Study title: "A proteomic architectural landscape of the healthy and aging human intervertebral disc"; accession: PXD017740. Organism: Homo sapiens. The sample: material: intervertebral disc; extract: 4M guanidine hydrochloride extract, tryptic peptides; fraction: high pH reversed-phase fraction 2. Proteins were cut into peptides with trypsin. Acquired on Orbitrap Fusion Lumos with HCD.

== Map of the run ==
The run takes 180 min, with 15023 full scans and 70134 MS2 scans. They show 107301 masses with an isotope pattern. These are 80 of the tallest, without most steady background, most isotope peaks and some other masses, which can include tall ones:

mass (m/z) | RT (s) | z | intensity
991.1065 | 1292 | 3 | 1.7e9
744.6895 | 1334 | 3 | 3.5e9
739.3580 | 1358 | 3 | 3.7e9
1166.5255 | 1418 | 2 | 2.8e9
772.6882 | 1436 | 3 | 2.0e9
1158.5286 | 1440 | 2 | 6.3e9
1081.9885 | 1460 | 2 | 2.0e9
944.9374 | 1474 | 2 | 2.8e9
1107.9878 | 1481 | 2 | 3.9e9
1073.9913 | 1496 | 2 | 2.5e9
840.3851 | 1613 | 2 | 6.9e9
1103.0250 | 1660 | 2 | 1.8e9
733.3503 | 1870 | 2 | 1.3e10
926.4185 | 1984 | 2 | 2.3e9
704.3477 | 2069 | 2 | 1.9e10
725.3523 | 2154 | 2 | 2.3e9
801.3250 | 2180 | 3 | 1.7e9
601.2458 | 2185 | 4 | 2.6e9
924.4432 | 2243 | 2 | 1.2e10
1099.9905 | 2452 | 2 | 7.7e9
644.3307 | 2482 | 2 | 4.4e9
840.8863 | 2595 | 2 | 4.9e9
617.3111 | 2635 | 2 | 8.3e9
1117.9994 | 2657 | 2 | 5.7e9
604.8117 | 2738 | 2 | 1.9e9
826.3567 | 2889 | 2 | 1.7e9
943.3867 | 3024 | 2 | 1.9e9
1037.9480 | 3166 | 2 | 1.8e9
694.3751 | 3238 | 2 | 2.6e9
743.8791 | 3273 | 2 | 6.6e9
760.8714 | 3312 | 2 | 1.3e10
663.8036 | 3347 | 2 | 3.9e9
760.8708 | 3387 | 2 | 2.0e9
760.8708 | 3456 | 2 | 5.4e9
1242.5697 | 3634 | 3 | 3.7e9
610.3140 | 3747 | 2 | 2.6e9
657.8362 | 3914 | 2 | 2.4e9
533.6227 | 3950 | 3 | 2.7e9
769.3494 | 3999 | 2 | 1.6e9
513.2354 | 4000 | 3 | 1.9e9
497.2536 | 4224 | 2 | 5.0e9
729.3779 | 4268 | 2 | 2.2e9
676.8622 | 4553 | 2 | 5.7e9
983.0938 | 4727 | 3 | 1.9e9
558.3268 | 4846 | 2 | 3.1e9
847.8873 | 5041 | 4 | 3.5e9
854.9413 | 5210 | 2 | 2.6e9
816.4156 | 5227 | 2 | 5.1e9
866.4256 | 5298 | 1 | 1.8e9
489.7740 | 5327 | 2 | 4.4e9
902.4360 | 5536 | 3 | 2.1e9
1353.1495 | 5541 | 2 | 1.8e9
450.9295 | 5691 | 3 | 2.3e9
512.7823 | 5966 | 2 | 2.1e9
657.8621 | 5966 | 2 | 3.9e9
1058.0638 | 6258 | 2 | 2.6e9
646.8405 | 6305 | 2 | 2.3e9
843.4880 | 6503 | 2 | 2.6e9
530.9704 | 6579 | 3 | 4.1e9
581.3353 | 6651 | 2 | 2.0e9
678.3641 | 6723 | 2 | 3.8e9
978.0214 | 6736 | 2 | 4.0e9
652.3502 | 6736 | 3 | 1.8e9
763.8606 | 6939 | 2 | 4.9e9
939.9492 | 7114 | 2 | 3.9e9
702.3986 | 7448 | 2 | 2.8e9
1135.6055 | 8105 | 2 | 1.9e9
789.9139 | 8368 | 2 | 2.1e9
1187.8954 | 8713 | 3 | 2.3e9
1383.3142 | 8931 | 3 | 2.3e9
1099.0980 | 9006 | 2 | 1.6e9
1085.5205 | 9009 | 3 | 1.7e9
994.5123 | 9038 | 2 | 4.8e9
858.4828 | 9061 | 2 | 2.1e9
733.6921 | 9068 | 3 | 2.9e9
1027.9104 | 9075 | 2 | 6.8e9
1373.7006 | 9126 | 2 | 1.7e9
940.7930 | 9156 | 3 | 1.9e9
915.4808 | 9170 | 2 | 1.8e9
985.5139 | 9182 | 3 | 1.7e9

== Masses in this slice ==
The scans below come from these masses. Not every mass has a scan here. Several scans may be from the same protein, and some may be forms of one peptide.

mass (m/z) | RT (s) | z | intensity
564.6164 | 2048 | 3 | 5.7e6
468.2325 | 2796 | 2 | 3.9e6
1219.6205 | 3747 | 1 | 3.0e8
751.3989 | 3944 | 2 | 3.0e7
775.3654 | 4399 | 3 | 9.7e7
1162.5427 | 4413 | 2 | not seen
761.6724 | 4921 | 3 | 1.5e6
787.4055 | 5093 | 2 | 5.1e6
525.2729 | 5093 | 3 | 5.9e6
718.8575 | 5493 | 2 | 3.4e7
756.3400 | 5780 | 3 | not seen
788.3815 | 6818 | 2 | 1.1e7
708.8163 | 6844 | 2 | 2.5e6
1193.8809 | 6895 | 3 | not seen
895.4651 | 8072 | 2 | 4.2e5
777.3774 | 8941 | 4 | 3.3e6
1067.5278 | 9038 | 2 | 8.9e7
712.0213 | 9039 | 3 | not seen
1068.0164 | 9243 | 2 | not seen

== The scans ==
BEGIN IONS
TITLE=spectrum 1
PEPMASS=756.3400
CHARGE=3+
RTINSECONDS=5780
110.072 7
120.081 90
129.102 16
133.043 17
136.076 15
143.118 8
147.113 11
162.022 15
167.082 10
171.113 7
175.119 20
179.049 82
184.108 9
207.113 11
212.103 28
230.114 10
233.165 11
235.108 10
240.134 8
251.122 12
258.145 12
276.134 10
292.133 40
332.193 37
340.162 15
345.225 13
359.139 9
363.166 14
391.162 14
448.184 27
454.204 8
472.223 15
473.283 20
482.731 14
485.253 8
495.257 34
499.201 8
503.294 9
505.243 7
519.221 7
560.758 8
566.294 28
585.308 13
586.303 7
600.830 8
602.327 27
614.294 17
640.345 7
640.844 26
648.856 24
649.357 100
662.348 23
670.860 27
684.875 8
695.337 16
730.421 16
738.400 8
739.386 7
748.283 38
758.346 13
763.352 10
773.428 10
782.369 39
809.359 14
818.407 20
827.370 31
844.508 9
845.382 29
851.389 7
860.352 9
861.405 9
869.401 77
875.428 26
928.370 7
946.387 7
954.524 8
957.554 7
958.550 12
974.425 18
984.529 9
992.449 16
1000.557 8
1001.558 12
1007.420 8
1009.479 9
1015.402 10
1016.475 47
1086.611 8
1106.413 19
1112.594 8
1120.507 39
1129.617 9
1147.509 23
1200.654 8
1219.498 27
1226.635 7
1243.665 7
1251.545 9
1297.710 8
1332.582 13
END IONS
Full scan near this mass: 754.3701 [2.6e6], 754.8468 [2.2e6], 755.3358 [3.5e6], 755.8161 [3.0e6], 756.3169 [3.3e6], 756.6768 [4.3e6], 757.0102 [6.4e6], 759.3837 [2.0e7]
Hits:
1. LFSHEGSSFQMFSSEAYGQK | 0.99
Source protein: Melanotransferrin (MELTF, P08582)
Fragment ions: 120.081: imm. F; 869.401: y8; 1016.475: y9; 1120.507: b10; 782.369: y7; 332.193: y3; 495.257: y4; 827.370: y15++; 845.382: b8; 566.294: y5; 1147.509: y10; 614.294: b5; 129.102: y1-H2O; 992.449: b9; 695.337: y6; 136.076: imm. Y; 363.166: int(SFQ); 758.346: b7; 258.145: y2-NH3; 233.165: a2; 147.113: y1; 1251.545: b11; 560.758: b10++; 485.253: b4; 586.303: a5; 110.072: imm. H; 851.389: y8-H2O

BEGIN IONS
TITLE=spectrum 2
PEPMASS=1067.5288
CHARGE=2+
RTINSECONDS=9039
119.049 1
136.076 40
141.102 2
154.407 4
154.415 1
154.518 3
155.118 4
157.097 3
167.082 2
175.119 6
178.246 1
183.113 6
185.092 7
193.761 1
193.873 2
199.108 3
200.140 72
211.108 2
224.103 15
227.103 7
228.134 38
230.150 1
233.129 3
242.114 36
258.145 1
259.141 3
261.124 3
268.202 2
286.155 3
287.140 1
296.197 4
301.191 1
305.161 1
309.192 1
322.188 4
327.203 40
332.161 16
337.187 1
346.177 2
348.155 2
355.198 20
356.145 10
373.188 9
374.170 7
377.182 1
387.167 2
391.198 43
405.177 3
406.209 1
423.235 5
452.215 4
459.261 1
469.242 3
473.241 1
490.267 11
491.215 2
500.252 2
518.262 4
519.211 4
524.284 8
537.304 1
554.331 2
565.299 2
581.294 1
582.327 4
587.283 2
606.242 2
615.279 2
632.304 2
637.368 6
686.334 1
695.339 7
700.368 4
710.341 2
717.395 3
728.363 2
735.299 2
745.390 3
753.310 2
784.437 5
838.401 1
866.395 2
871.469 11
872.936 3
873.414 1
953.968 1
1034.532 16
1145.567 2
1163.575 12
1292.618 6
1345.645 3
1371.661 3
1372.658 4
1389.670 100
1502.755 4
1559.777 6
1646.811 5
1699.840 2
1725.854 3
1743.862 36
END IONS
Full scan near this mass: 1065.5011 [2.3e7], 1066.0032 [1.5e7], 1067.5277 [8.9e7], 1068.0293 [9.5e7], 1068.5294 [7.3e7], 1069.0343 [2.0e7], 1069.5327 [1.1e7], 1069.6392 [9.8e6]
Hits:
1. NLYPSGLPEEYSFLTTFR | 0.99
Source protein: Collagen alpha-1(IX) chain (COL9A1, P20849)
Fragment ions: 1389.670: y11; 200.140: a2; 391.198: b3; 136.076: imm. Y; 228.134: b2; 242.114: int(PSG); 1743.862: y15; 355.198: int(PSGL); 1034.532: y8; 224.103: int(PSG-H2O); 1163.575: y9; 871.469: y7; 356.145: int(PEE); 373.188: b3-H2O; 524.284: y4; 185.092: int(PS); 695.339: y11++; 227.103: int(PE); 374.170: b3-NH3; 1559.777: y13; 175.119: y1; 637.368: y5; 1292.618: y10; 1646.811: y14; 784.437: y6; 423.235: y3; 519.211: int(PEEY); 1372.658: y11-H2O iso1; 322.188: y2; 1502.755: y12; 405.177: int(YPSG); 1371.661: y11-H2O; 717.395: a7; 157.097: int(PS-CO); 199.108: int(PE-CO); 261.124: int(YP); 1725.854: y15-H2O; 233.129: int(YP-CO); 745.390: b7; 167.082: int(PS-H2O); 211.108: b2-NH3; 632.304: b6; 348.155: int(YPS); 728.363: b7-NH3; 753.310: int(PEEYSF); 615.279: b6-NH3; 606.242: int(PEEYS); 1145.567: y9-H2O; 953.968: y16++; 581.294: int(PSGLPE); 305.161: y2-NH3; 686.334: y11-H2O++; 406.209: y3-NH3; 258.145: int(SGL)

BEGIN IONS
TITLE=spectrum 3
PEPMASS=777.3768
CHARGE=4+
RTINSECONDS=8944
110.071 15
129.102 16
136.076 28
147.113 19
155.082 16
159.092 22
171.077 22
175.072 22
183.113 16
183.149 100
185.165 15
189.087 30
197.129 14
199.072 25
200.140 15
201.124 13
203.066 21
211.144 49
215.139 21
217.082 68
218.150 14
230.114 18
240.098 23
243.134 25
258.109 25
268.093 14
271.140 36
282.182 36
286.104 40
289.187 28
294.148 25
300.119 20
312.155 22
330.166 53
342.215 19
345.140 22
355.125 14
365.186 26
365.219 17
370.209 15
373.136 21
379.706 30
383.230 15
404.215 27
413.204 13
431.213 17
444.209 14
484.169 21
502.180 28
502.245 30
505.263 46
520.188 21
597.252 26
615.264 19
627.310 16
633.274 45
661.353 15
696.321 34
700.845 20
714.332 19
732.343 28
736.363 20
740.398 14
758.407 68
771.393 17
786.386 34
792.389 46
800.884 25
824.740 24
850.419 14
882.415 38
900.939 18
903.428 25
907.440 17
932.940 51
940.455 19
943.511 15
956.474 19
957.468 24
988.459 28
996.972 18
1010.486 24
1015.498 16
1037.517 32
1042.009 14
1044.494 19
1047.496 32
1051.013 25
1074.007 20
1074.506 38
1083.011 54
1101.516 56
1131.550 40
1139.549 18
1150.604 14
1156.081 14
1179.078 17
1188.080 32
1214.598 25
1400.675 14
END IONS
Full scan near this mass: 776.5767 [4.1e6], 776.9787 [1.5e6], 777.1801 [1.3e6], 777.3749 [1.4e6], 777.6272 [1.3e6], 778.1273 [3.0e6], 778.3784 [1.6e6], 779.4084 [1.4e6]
Hits:
1. DSTSELVPIATQTYEAWLGHEYLHAM[+15.9949]K | 0.99
Source protein: Melanotransferrin (MELTF, P08582)
Fragment ions: 1101.516: y9; 1083.011: y18++; 330.166: int(SEL); 932.940: y15++; 792.389: y20+++; 633.274: b6; 286.104: b3-H2O; 1074.506: y18-NH3++; 882.415: y14++; 282.182: int(PIA); 1037.517: y9-CH4SO; 1188.080: y20++; 1047.496: y17++; 502.245: y4; 502.180: b5-H2O; 988.459: y16-NH3++; 732.343: b7; 136.076: imm. Y; 365.186: y3; 1051.013: y18-CH4SO++; 800.884: y13++; 294.148: y2; 1214.598: y10; 175.072: a2; 159.092: imm. W; 312.155: int(SEL-H2O); 373.136: b4-H2O; 520.188: b5; 203.066: b2; 700.845: y11++; 1074.007: y18-H2O++; 736.363: y12++; 615.264: b6-H2O; 714.332: b7-H2O; 147.113: y1; 1044.494: y8; 996.972: y16++; 900.939: y15-CH4SO++; 1139.549: y19++; 907.440: y7; 1179.078: y20-H2O++; 431.213: int(TSEL); 1015.498: y17-CH4SO++; 129.102: y1-H2O; 110.071: imm. H; 383.230: int(PIAT); 1400.675: y11; 1156.081: y20-CH4SO++; 850.419: y14-CH4SO++; 1150.604: y10-CH4SO

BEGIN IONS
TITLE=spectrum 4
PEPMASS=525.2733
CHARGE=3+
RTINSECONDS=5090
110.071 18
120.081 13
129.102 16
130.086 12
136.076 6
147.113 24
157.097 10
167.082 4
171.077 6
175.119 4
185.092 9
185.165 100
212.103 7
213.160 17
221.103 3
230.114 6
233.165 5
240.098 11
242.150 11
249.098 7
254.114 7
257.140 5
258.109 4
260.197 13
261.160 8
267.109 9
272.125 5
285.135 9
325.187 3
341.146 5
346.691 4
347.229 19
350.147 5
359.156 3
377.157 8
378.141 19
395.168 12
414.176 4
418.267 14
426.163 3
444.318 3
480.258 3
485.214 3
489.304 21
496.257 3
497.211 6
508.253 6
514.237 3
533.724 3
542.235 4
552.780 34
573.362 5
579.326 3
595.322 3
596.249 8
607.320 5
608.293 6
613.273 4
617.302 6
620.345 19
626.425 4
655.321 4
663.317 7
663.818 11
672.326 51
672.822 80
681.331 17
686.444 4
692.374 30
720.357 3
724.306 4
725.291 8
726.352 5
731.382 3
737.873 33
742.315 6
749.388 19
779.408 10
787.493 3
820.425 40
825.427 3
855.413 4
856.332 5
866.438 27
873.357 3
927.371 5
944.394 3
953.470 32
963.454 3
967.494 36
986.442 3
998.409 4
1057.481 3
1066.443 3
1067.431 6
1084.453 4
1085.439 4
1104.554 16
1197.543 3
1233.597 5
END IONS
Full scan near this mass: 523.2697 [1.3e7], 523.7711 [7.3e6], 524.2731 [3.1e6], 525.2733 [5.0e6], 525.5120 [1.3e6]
Hits:
1. VIQEHFAEMAASLK | 0.99
Source protein: Collagen alpha-1(IX) chain (COL9A1, P20849)
Fragment ions: 185.165: a2; 672.822: y12-NH3++; 672.326: y12-H2O++; 820.425: y8; 967.494: y9; 552.780: y10++; 737.873: y13++; 147.113: y1; 489.304: y5; 749.388: y7; 347.229: y3; 620.345: y6; 110.071: imm. H; 213.160: b2; 681.331: y12++; 1104.554: y10; 129.102: y1-H2O; 418.267: y4; 260.197: y2; 120.081: imm. F; 130.086: y1-NH3; 395.168: int(QEH); 242.150: int(IQ); 240.098: int(QE-H2O); 267.109: int(EH); 285.135: int(HF); 377.157: int(QEH-H2O); 212.103: int(AAS-H2O); 249.098: int(EH-H2O); 508.253: int(IQEH); 617.302: y11++; 230.114: int(AAS); 608.293: y11-H2O++; 1233.597: y11; 607.320: b5; 257.140: int(HF-CO); 414.176: int(EHF); 542.235: int(QEHF); 258.109: int(QE); 485.214: int(EHFA); 825.427: b7; 579.326: a5; 731.382: y7-H2O

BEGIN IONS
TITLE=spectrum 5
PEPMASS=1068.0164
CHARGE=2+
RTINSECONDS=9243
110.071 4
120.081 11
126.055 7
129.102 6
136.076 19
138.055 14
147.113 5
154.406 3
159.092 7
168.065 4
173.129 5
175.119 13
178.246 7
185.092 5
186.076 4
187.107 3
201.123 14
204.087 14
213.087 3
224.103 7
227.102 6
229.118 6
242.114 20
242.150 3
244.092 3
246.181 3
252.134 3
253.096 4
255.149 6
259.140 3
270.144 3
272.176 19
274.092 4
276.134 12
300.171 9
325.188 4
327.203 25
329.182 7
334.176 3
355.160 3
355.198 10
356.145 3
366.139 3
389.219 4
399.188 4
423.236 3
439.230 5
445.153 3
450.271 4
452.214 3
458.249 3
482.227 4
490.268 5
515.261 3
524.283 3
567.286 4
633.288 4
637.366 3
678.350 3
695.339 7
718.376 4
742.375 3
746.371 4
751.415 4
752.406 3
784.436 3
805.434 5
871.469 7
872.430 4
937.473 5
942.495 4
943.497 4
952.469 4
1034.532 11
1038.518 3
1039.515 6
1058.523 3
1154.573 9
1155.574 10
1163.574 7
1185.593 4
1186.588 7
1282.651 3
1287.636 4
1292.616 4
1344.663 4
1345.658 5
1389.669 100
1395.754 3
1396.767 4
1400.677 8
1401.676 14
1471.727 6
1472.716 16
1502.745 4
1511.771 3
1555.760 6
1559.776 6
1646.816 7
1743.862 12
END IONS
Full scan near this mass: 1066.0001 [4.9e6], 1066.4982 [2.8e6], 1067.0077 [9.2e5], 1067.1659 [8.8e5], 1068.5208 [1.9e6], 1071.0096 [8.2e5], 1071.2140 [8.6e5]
Compared with scan 2, this peptide measures about 0.98 Da heavier. Shared peaks include that scan's y9, y10, y11, y11++, y12, y13, y14 and y15. Shifted by that mass: scan 2's b6 to 633.288, b7 to 746.371.
Hits:
1. N[+0.9840]LYPSGLPEEYSFLTTFR | 0.98
Source protein: Collagen alpha-1(IX) chain (COL9A1, P20849)
Fragment ions: 1389.669: y11; 242.114: int(PSG); 136.076: imm. Y; 201.123: a2; 175.119: y1; 1743.862: y15; 1034.532: y8; 120.081: imm. F; 355.198: int(PSGL); 1163.574: y9; 695.339: y11++; 1646.816: y14; 871.469: y7; 224.103: int(PSG-H2O); 1559.776: y13; 229.118: b2; 1292.616: y10; 633.288: b6; 872.430: y15++; 746.371: b7; 1502.745: y12; 718.376: a7; 423.236: y3; 784.436: y6; 637.366: y5; 524.283: y4; 356.145: int(PEE)

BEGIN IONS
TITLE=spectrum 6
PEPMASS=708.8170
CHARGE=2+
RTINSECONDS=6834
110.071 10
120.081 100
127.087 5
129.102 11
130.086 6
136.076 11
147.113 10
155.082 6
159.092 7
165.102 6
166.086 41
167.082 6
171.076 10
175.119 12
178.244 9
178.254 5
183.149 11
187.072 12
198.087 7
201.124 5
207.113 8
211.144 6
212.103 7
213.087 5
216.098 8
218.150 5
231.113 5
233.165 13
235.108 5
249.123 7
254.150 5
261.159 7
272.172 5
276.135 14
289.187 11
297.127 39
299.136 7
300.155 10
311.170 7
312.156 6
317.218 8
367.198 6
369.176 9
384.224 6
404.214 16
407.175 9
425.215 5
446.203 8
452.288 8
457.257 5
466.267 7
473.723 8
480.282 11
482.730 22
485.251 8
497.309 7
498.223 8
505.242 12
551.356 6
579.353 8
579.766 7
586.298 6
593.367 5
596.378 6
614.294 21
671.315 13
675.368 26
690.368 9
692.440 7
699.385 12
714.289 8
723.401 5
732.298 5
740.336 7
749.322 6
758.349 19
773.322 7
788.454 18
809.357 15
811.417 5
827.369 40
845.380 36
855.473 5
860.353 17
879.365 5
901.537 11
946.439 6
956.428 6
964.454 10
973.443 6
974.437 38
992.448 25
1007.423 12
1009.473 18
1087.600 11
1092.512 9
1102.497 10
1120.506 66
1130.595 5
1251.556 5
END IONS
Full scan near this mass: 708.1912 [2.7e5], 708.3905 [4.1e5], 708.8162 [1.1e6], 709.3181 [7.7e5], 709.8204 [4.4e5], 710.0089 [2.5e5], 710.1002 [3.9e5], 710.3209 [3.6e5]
Compared with scan 1, this peptide measures about 850.38 Da lighter. The peaks in common include that scan's b4, b5, b7, b8, b9, b10 and b11. Shifted by that mass: that scan's y10 to 297.127 (y2 here).
Hits:
1. LFSHEGSSFQMF | 0.99
Source protein: Melanotransferrin (MELTF, P08582)
Fragment ions: 120.081: imm. F; 1120.506: b10; 166.086: y1; 827.369: b8-H2O; 297.127: y2; 974.437: b9-H2O; 845.380: b8; 992.448: b9; 614.294: b5; 758.349: b7; 276.135: int(FQ); 233.165: a2; 671.315: b6; 187.072: int(EG); 1102.497: b10-H2O; 964.454: a9; 110.071: imm. H; 1092.512: a10; 407.175: y3-H2O; 207.113: int(FS-CO); 485.251: b4; 740.336: b7-H2O; 261.159: b2; 586.298: a5; 457.257: a4; 235.108: int(FS); 1251.556: b11

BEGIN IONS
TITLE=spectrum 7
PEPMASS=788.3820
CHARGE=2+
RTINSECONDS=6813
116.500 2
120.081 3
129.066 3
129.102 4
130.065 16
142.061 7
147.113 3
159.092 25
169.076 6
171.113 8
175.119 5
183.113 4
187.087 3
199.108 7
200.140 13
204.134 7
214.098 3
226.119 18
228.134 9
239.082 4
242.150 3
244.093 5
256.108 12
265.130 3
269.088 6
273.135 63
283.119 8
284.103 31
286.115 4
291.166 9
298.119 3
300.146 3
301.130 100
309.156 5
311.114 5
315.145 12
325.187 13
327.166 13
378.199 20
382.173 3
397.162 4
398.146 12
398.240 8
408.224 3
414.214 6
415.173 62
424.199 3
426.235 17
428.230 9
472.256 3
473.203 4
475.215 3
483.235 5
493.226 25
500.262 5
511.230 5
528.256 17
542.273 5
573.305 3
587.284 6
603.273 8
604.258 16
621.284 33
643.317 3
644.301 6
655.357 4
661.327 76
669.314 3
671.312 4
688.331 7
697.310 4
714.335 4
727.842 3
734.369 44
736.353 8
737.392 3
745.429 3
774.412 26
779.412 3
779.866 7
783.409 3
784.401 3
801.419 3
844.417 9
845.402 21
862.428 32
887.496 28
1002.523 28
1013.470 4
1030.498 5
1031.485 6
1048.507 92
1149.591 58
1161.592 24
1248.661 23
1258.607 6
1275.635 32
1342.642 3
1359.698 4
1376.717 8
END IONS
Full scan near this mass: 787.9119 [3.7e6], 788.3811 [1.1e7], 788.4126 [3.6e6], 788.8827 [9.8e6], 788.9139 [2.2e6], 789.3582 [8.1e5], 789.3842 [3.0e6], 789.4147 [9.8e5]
Hits:
1. NWNIWQIQDSSGK | 0.99
Source protein: Collagen alpha-1(IX) chain (COL9A1, P20849)
Fragment ions: 301.130: b2; 1048.507: y9; 273.135: a2; 415.173: b3; 734.369: y7; 621.284: y6; 862.428: y8; 1275.635: y11; 284.103: b2-NH3; 493.226: y5; 159.092: imm. W; 1161.592: y10; 845.402: y8-NH3; 378.199: y4; 528.256: b4; 604.258: y6-NH3; 200.140: int(NI-CO); 398.146: b3-NH3; 315.145: int(WQ); 844.417: y8-H2O; 428.230: int(IWQ); 228.134: int(NI); 291.166: y3; 603.273: y6-H2O; 283.119: b2-H2O; 204.134: y2; 779.866: precursor-NH3++; 1258.607: y11-NH3; 1031.485: y9-NH3; 414.214: int(WNI); 511.230: b4-NH3; 542.273: int(NIWQ); 500.262: a4; 1030.498: y9-H2O; 244.093: int(QD); 129.102: y1-H2O; 397.162: b3-H2O; 714.335: b5; 697.310: b5-NH3; 242.150: int(QI); 147.113: y1; 475.215: y5-H2O

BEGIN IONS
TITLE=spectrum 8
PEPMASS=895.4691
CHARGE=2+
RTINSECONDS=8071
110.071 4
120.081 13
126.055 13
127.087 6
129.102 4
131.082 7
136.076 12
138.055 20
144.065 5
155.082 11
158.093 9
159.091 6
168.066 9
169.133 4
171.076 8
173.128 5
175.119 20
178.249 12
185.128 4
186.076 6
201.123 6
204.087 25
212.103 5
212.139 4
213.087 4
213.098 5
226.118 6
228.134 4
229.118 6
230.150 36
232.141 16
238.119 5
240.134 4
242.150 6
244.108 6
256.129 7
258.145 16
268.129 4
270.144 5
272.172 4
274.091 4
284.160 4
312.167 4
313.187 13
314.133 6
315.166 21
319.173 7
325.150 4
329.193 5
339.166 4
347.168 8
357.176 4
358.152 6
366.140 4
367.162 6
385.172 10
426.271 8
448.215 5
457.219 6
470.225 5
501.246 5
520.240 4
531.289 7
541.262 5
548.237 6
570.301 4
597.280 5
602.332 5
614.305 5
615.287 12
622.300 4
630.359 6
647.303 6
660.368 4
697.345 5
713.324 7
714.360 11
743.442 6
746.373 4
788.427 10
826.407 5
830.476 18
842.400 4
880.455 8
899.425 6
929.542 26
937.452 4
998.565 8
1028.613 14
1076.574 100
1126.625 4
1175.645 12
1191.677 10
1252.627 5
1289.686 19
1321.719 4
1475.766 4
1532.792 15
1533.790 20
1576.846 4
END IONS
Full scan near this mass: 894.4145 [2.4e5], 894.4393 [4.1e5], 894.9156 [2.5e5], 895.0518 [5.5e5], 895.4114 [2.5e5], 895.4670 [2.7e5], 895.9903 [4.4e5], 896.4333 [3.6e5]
Hits:
1. [+57.0215]-TVGWNVPVGYLVESGR | 0.65
Source protein: Melanotransferrin (MELTF, P08582), if the peptide is right
Fragment ions: 1076.574: y10; 230.150: a2; 315.166: b3; 175.119: y1; 1533.790: y14 iso1; 1289.686: y12; 232.141: y2; 258.145: b2; 1532.792: y14; 136.076: imm. Y; 1175.645: y11; 615.287: b5; 714.360: b6; 158.093: y1-NH3; 880.455: y8; 319.173: y3; 131.082: a1; 358.152: int(GWN); 457.219: int(VGWN); 159.091: imm. W; 501.246: b4; 448.215: y4; 597.280: b5-H2O; 240.134: b2-H2O; 1475.766: y13; 660.368: y6

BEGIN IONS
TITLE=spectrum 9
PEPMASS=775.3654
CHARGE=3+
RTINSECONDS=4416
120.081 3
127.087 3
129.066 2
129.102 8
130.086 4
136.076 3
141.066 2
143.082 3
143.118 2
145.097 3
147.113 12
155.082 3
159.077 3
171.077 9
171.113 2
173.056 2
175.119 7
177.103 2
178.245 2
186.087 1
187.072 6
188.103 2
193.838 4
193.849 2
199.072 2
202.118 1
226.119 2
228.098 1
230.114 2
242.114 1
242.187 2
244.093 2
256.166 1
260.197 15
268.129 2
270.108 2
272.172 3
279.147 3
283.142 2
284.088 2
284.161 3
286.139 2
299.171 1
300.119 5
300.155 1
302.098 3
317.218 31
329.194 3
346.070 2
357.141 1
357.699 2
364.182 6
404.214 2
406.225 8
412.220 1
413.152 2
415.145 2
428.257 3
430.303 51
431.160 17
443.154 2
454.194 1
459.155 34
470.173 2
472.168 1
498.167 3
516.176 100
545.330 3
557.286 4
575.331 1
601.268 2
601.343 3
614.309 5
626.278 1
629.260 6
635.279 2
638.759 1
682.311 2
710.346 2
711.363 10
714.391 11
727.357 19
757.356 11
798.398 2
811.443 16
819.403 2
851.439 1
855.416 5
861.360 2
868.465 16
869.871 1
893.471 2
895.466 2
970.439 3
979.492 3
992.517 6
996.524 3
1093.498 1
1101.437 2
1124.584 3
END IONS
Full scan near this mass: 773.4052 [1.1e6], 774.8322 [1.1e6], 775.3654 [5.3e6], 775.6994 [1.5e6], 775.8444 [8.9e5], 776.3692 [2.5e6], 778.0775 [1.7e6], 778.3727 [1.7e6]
Hits:
1. GEEGDQGELGEVGAQGPP[+15.9949]GAQGLR | 0.40
Source protein: Collagen alpha-1(IX) chain (COL9A1, P20849), if the peptide is right
Fragment ions: 868.465: y9; 811.443: y8; 714.391: y7; 406.225: y8++; 175.119: y1; 187.072: b2; 996.524: y10; 1124.584: y12; 979.492: y10-NH3; 159.077: a2; 601.343: y6; 357.699: y7++; 1101.437: b11; 851.439: y9-NH3

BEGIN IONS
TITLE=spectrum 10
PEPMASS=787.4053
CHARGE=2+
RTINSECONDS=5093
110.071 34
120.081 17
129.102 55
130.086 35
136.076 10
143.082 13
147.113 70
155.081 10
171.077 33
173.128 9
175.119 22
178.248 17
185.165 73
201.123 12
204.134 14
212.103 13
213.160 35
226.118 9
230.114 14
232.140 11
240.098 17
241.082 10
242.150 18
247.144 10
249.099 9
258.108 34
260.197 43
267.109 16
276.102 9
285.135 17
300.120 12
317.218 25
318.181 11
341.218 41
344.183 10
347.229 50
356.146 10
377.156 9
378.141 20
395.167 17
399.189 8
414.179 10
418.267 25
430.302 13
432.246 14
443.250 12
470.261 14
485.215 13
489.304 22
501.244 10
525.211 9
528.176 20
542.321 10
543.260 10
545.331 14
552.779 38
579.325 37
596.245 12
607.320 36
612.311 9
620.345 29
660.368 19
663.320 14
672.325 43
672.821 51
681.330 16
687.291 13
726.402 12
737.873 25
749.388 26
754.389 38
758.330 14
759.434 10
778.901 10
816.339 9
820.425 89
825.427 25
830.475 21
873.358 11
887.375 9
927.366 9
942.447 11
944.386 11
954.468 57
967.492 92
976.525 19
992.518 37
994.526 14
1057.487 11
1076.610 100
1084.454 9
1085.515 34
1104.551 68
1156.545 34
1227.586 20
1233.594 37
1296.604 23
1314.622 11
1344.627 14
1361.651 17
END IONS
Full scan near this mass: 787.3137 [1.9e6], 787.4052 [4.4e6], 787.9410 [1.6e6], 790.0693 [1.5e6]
The same neutral mass as scan 4, at another charge and at about the same time. Shared peaks include that scan's y7, y8, y9, y10, y10++, y11, y12++ and y13++.
Hits:
1. VIQEHFAEMAASLK | 0.99
Source protein: Collagen alpha-1(IX) chain (COL9A1, P20849)
Fragment ions: 967.492: y9; 820.425: y8; 185.165: a2; 147.113: y1; 1104.551: y10; 954.468: b8; 129.102: y1-H2O; 672.821: y12-NH3++; 347.229: y3; 672.325: y12-H2O++; 260.197: y2; 341.218: b3; 552.779: y10++; 754.389: b6; 1233.594: y11; 579.325: a5; 607.320: b5; 130.086: y1-NH3; 213.160: b2; 110.071: imm. H; 1085.515: b9; 1156.545: b10; 258.108: int(QE); 620.345: y6; 749.388: y7; 418.267: y4; 825.427: b7; 737.873: y13++; 1296.604: b12-H2O; 489.304: y5; 1227.586: b11; 242.150: int(IQ); 120.081: imm. F; 285.135: int(HF); 1361.651: y12; 395.167: int(QEH); 240.098: int(QE-H2O); 681.330: y12++; 267.109: int(EH); 1344.627: y12-NH3; 470.261: b4; 230.114: int(AAS); 143.082: int(AA); 212.103: int(AAS-H2O); 485.215: int(EHFA); 201.123: int(SL); 1314.622: b12; 414.179: int(EHF); 778.901: precursor-NH3++; 543.260: b9++; 377.156: int(QEH-H2O); 173.128: int(SL-CO); 249.099: int(EH-H2O)

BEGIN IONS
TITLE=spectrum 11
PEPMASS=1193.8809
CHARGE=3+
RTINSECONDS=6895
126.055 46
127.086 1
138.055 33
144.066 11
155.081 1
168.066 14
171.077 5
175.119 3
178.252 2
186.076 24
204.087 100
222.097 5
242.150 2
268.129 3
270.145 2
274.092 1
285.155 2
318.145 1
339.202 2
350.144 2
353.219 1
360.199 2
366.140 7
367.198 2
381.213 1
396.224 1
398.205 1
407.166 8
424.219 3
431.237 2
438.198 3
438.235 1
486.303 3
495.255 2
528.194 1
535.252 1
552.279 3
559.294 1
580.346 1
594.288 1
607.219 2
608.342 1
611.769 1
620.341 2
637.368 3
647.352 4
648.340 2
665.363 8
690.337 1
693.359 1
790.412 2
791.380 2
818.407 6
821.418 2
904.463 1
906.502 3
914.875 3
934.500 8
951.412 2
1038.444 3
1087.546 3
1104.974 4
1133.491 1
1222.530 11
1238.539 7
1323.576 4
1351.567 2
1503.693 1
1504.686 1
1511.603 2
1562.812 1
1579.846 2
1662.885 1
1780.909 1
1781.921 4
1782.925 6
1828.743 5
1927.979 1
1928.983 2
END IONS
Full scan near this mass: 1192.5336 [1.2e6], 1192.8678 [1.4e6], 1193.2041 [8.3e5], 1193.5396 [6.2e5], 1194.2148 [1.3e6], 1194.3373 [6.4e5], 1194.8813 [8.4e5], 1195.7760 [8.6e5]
Hits:
1. GP[+15.9949]PGVAGIP[+15.9949]GVP[+15.9949]GPP[+15.9949]GP[+15.9949]PGLP[+15.9949]GFC[+57.0215]EP[+15.9949]ASC[+57.0215]TMQAGQR | 0.75
Source protein: Collagen alpha-1(IX) chain (COL9A1, P20849), if the peptide is right
Fragment ions: 1222.530: y11; 665.363: b8; 934.500: b11; 1238.539: y23++; 1828.743: y16; 171.077: b2; 1104.974: y20++; 647.352: b8-H2O; 1323.576: y25++; 1038.444: y9; 552.279: b7; 637.368: a8; 914.875: y16++; 175.119: y1; 268.129: b3; 906.502: a11; 438.198: int(P[+15.9949]GPP[+15.9949]G); 424.219: b5; 367.198: int(P[+15.9949]PGV); 360.199: y3; 951.412: y8; 1351.567: y12; 431.237: y4; 495.255: b6; 1511.603: y13; 242.150: int(AGI); 285.155: int(GVAG); 607.219: int(P[+15.9949]GFC[+57.0215]E); 270.145: int(P[+15.9949]GV); 791.380: y7; 438.235: int(P[+15.9949]PGVA); 396.224: a5; 690.337: y6; 611.769: y11++; 535.252: int(PP[+15.9949]GP[+15.9949]PG); 559.294: y5; 1133.491: y21++; 318.145: int(P[+15.9949]GF); 381.213: int(P[+15.9949]PGL)

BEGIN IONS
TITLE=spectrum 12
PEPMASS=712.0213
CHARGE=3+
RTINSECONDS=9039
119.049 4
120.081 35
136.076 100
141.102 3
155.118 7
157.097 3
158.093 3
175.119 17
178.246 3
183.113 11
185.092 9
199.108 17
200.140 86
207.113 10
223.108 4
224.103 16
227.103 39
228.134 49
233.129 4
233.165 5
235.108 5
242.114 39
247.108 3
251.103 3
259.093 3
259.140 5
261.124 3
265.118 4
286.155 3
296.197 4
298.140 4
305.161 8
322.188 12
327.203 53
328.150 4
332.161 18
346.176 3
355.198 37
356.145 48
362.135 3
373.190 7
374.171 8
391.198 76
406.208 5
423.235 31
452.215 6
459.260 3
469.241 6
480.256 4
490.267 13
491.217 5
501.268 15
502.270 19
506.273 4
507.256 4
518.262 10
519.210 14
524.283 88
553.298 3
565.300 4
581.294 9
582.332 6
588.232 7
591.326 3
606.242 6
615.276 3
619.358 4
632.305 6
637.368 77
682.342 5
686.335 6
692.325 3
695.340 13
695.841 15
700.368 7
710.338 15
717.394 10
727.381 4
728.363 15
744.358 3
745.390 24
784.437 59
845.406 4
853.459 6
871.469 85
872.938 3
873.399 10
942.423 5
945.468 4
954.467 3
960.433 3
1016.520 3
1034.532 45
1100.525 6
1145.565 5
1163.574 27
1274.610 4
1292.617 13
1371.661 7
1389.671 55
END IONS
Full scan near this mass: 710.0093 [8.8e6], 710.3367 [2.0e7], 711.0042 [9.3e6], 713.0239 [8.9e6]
Same neutral mass as scan 2, at another charge and at about the same time. Recurring here: scan 2's y5, y6, y7, y8, y9, y10, y11 and y11++.
Hits:
1. NLYPSGLPEEYSFLTTFR | 0.99
Source protein: Collagen alpha-1(IX) chain (COL9A1, P20849)
Fragment ions: 136.076: imm. Y; 524.283: y4; 200.140: a2; 871.469: y7; 637.368: y5; 391.198: b3; 784.437: y6; 1389.671: y11; 228.134: b2; 356.145: int(PEE); 1034.532: y8; 242.114: int(PSG); 227.103: int(PE); 355.198: int(PSGL); 120.081: imm. F; 423.235: y3; 1163.574: y9; 745.390: b7; 175.119: y1; 199.108: int(PE-CO); 224.103: int(PSG-H2O); 728.363: b7-NH3; 695.841: y11++ iso1; 519.210: int(PEEY); 695.340: y11++; 1292.617: y10; 322.188: y2; 717.394: a7; 207.113: int(SF-CO); 185.092: int(PS); 581.294: int(PSGLPE); 374.171: b3-NH3; 305.161: y2-NH3; 373.190: b3-H2O; 1371.661: y11-H2O; 686.335: y11-H2O++; 632.305: b6; 1100.525: b10; 606.242: int(PEEYS); 853.459: y7-H2O; 235.108: int(SF); 406.208: y3-NH3; 1145.565: y9-H2O; 507.256: y4-NH3; 619.358: y5-H2O; 1274.610: y10-H2O; 233.129: int(YP-CO); 727.381: b7-H2O; 223.108: int(YS-CO); 506.273: y4-H2O; 615.276: b6-NH3; 261.124: int(YP); 157.097: int(PS-CO); 158.093: y1-NH3; 259.093: int(EE); 251.103: int(YS); 1016.520: y8-H2O

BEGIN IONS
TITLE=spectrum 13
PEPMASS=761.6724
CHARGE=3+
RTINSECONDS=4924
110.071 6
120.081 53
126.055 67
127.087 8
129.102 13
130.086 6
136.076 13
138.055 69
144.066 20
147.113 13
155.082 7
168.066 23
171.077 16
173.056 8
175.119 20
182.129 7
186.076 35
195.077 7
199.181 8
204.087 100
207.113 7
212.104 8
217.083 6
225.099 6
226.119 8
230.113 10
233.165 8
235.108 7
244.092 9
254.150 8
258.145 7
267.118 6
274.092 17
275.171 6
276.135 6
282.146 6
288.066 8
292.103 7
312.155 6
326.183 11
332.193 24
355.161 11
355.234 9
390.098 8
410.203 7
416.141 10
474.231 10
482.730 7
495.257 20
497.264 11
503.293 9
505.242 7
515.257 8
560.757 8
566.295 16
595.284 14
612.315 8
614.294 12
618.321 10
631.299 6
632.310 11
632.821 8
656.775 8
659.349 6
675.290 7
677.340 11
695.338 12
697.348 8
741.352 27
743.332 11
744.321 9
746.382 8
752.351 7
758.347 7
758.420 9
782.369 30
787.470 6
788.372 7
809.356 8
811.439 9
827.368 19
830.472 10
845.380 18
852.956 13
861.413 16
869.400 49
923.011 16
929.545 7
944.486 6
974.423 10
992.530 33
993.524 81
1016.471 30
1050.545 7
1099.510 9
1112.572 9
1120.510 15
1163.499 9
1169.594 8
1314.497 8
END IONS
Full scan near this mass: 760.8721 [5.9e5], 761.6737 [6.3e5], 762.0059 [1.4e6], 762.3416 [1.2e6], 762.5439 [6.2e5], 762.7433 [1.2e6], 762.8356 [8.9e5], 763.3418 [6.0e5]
Relative to scan 1, this peptide measures about 16.00 Da heavier. The peaks in common include scan 1's y1, y3, y4, y5, y6, y7, y8 and y9. Shifted by that mass: that scan's y10 to 1163.499.
Hits:
1. LFSHEGSSFQM[+15.9949]FSSEAYGQK | 0.99
Source protein: Melanotransferrin (MELTF, P08582)
Fragment ions: 120.081: imm. F; 869.400: y8; 782.369: y7; 1016.471: y9; 332.193: y3; 495.257: y4; 827.368: b8-H2O; 845.380: b8; 566.295: y5; 1120.510: b10; 136.076: imm. Y; 147.113: y1; 129.102: y1-H2O; 695.338: y6; 614.294: b5; 1099.510: y10-CH4SO; 1163.499: y10; 233.165: a2; 560.757: b10++; 758.347: b7; 258.145: y2-NH3; 110.071: imm. H; 275.171: y2; 130.086: y1-NH3

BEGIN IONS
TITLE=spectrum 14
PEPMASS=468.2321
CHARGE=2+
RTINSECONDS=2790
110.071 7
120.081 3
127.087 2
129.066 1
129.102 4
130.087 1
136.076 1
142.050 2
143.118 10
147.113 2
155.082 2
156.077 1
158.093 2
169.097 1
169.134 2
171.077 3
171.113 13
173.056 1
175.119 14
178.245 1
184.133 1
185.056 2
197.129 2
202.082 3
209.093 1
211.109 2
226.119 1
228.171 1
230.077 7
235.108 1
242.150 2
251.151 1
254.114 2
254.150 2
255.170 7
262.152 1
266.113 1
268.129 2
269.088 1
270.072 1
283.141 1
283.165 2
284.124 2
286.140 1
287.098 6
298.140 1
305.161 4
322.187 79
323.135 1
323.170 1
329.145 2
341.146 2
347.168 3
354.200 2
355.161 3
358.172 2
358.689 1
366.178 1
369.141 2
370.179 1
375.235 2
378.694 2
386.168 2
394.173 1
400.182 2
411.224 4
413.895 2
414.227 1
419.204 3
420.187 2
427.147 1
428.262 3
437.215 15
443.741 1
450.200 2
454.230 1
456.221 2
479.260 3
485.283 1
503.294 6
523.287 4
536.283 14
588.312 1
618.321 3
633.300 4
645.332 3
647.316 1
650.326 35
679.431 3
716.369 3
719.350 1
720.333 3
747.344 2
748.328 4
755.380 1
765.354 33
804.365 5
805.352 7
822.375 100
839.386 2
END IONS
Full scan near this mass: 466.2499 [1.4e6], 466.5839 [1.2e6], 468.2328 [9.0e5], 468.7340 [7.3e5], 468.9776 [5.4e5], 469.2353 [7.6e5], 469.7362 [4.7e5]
Hits:
1. LGN[+0.9840]NVDFR | 0.99
Source protein: Collagen alpha-1(IX) chain (COL9A1, P20849)
Fragment ions: 822.375: y7; 322.187: y2; 650.326: y5; 765.354: y6; 437.215: y3; 175.119: y1; 536.283: y4; 171.113: b2; 143.118: a2; 805.352: y7-NH3; 230.077: int(N[+0.9840]N); 287.098: int(GN[+0.9840]N); 804.365: y7-H2O; 633.300: y5-NH3; 748.328: y6-NH3; 305.161: y2-NH3; 120.081: imm. F; 419.204: y3-H2O; 202.082: int(N[+0.9840]N-CO); 158.093: y1-NH3; 420.187: y3-NH3; 747.344: y6-H2O; 268.129: b3-H2O; 386.168: int(GN[+0.9840]NV); 329.145: int(N[+0.9840]NV); 400.182: b4; 173.056: int(GN[+0.9840]); 286.140: b3

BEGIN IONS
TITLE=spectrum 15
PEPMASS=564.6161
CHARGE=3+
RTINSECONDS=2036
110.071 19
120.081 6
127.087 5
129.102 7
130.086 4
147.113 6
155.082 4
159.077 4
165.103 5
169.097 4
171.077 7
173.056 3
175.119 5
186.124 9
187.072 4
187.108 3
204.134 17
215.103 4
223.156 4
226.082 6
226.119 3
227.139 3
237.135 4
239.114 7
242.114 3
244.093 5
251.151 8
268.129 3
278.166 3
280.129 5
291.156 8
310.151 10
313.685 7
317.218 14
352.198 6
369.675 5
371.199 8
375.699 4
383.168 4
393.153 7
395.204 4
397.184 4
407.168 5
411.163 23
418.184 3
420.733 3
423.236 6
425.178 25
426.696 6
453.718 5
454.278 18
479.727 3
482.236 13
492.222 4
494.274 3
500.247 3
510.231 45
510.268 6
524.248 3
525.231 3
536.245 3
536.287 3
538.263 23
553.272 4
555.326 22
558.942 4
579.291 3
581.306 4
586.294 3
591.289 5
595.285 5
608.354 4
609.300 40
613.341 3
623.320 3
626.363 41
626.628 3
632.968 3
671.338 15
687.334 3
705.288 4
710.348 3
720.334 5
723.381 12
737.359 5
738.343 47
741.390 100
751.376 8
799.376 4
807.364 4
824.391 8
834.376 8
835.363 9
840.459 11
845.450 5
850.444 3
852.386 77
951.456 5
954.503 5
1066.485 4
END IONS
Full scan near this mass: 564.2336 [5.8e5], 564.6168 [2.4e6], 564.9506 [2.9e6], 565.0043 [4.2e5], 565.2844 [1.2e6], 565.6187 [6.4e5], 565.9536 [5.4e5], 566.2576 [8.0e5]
Hits:
1. DGTHVVENVDATHIGK | 0.99
Source protein: Coagulation factor XIII A chain (F13A1, P00488)
Fragment ions: 741.390: y7; 852.386: b8; 738.343: b7; 510.231: b5; 626.363: y6; 609.300: b6; 425.178: int(DATH); 411.163: b4; 555.326: y5; 110.071: imm. H; 454.278: y4; 204.134: y2; 317.218: y3; 482.236: a5; 723.381: y7-H2O; 840.459: y8; 310.151: int(ATH); 835.363: b8-NH3; 186.124: y2-H2O; 371.199: y7++; 824.391: a8; 834.376: b8-H2O; 251.151: int(HI); 129.102: y1-H2O; 313.685: y6++; 239.114: int(TH); 393.153: b4-H2O; 423.236: int(ATHI); 426.696: b8++; 226.082: int(EN-H2O); 147.113: y1; 352.198: int(THI); 951.456: b9; 954.503: y9; 591.289: b6-H2O; 369.675: b7++; 720.334: b7-H2O; 244.093: int(EN); 608.354: y6-H2O; 558.942: precursor-NH3+++; 1066.485: b10; 223.156: int(HI-CO); 492.222: b5-H2O; 215.103: int(VD); 395.204: int(GTHV); 383.168: a4; 581.306: a6; 237.135: int(HV); 187.072: int(DA); 159.077: int(GT); 130.086: y1-NH3; 420.733: y8++; 278.166: y5++; 173.056: b2; 710.348: a7; 525.231: b10-NH3++; 187.108: y2-NH3; 418.184: b8-NH3++

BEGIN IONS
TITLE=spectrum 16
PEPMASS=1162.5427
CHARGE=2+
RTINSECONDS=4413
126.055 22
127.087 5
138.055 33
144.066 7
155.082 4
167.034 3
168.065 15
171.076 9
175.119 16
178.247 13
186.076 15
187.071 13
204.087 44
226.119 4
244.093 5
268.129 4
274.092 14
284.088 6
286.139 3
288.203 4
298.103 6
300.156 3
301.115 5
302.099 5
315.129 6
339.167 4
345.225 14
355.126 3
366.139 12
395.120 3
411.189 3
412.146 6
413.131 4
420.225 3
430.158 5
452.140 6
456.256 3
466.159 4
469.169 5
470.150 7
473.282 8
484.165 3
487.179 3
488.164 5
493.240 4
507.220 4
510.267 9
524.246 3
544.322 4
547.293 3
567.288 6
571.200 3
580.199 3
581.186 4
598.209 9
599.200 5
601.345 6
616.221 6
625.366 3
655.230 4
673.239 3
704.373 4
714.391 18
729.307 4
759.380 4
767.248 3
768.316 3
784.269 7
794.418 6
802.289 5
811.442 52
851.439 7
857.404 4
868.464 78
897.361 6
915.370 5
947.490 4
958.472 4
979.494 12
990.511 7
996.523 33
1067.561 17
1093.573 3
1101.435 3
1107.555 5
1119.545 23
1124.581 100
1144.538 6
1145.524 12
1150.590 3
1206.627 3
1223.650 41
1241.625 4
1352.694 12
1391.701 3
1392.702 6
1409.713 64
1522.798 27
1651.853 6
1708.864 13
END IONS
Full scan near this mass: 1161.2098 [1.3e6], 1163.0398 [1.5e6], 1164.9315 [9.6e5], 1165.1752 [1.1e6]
Hits:
1. GEEGDQGELGEVGAQGPP[+15.9949]GAQGLR | 0.90
Source protein: Collagen alpha-1(IX) chain (COL9A1, P20849)
Fragment ions: 1124.581: y12; 868.464: y9; 1409.713: y15; 811.442: y8; 1223.650: y13; 996.523: y10; 1522.798: y16; 714.391: y7; 1067.561: y11; 175.119: y1; 345.225: y3; 1708.864: y18; 187.071: b2; 1352.694: y14; 979.494: y10-NH3; 171.076: int(P[+15.9949]G); 598.209: b6-H2O; 473.282: y4; 784.269: b8-H2O; 851.439: y9-NH3; 470.150: b5-H2O; 616.221: b6; 794.418: y8-NH3; 284.088: int(EGD-H2O); 298.103: b3-H2O; 897.361: b9-H2O; 315.129: int(QGE); 601.345: y6; 1651.853: y17; 430.158: int(EGDQ); 1107.555: y12-NH3; 599.200: b6-NH3; 915.370: b9; 127.087: int(GP-CO); 244.093: int(DQ); 301.115: int(GDQ); 488.164: b5; 302.099: int(EGD); 802.289: b8; 339.167: int(PP[+15.9949]GA); 268.129: int(GPP[+15.9949]); 288.203: y2; 544.322: y5; 655.230: b7-H2O; 155.082: int(GP); 355.126: b4-H2O; 300.156: int(GEL); 456.256: y4-NH3; 1206.627: y13-NH3; 286.139: int(GEV); 524.246: int(PP[+15.9949]GAQG); 1391.701: y15-H2O; 1101.435: b11; 673.239: b7

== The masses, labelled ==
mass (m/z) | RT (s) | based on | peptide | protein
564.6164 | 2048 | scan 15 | DGTHVVENVDATHIGK | F13A1
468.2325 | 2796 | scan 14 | LGN[+0.9840]NVDFR | COL9A1
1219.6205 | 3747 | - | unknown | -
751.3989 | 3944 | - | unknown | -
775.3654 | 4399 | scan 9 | GEEGDQGELGEVGAQGPP[+15.9949]GAQGLR (only a guess) | COL9A1, if the peptide is right
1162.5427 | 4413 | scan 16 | GEEGDQGELGEVGAQGPP[+15.9949]GAQGLR | COL9A1
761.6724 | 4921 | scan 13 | LFSHEGSSFQM[+15.9949]FSSEAYGQK | MELTF
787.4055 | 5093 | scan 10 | VIQEHFAEMAASLK | COL9A1
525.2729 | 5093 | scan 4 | VIQEHFAEMAASLK | COL9A1
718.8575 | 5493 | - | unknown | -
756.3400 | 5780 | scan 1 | LFSHEGSSFQMFSSEAYGQK | MELTF
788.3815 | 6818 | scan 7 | NWNIWQIQDSSGK | COL9A1
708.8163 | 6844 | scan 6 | LFSHEGSSFQMF | MELTF
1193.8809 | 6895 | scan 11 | GP[+15.9949]PGVAGIP[+15.9949]GVP[+15.9949]GPP[+15.9949]GP[+15.9949]PGLP[+15.9949]GFC[+57.0215]EP[+15.9949]ASC[+57.0215]TMQAGQR (uncertain) | COL9A1, if the peptide is right
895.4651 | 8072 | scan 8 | [+57.0215]-TVGWNVPVGYLVESGR (uncertain) | MELTF, if the peptide is right
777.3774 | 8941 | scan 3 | DSTSELVPIATQTYEAWLGHEYLHAM[+15.9949]K | MELTF
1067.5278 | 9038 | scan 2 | NLYPSGLPEEYSFLTTFR | COL9A1
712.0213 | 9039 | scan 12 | NLYPSGLPEEYSFLTTFR | COL9A1
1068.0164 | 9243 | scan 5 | N[+0.9840]LYPSGLPEEYSFLTTFR | COL9A1

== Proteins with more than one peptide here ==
- Scans 1, 3, 6 and 13: 3 peptides of Melanotransferrin (MELTF, P08582). These scans cover residues 302-321 and 327-353 of its 738 residues. Scan 8 may belong here too.
- Scans 2, 4, 5, 7, 10, 12, 14 and 16: 5 peptides of Collagen alpha-1(IX) chain (COL9A1, P20849). These scans cover residues 89-96, 101-118, 127-139, 448-471 and 769-782 of its 921 residues. Scans 9 and 11 may belong here too.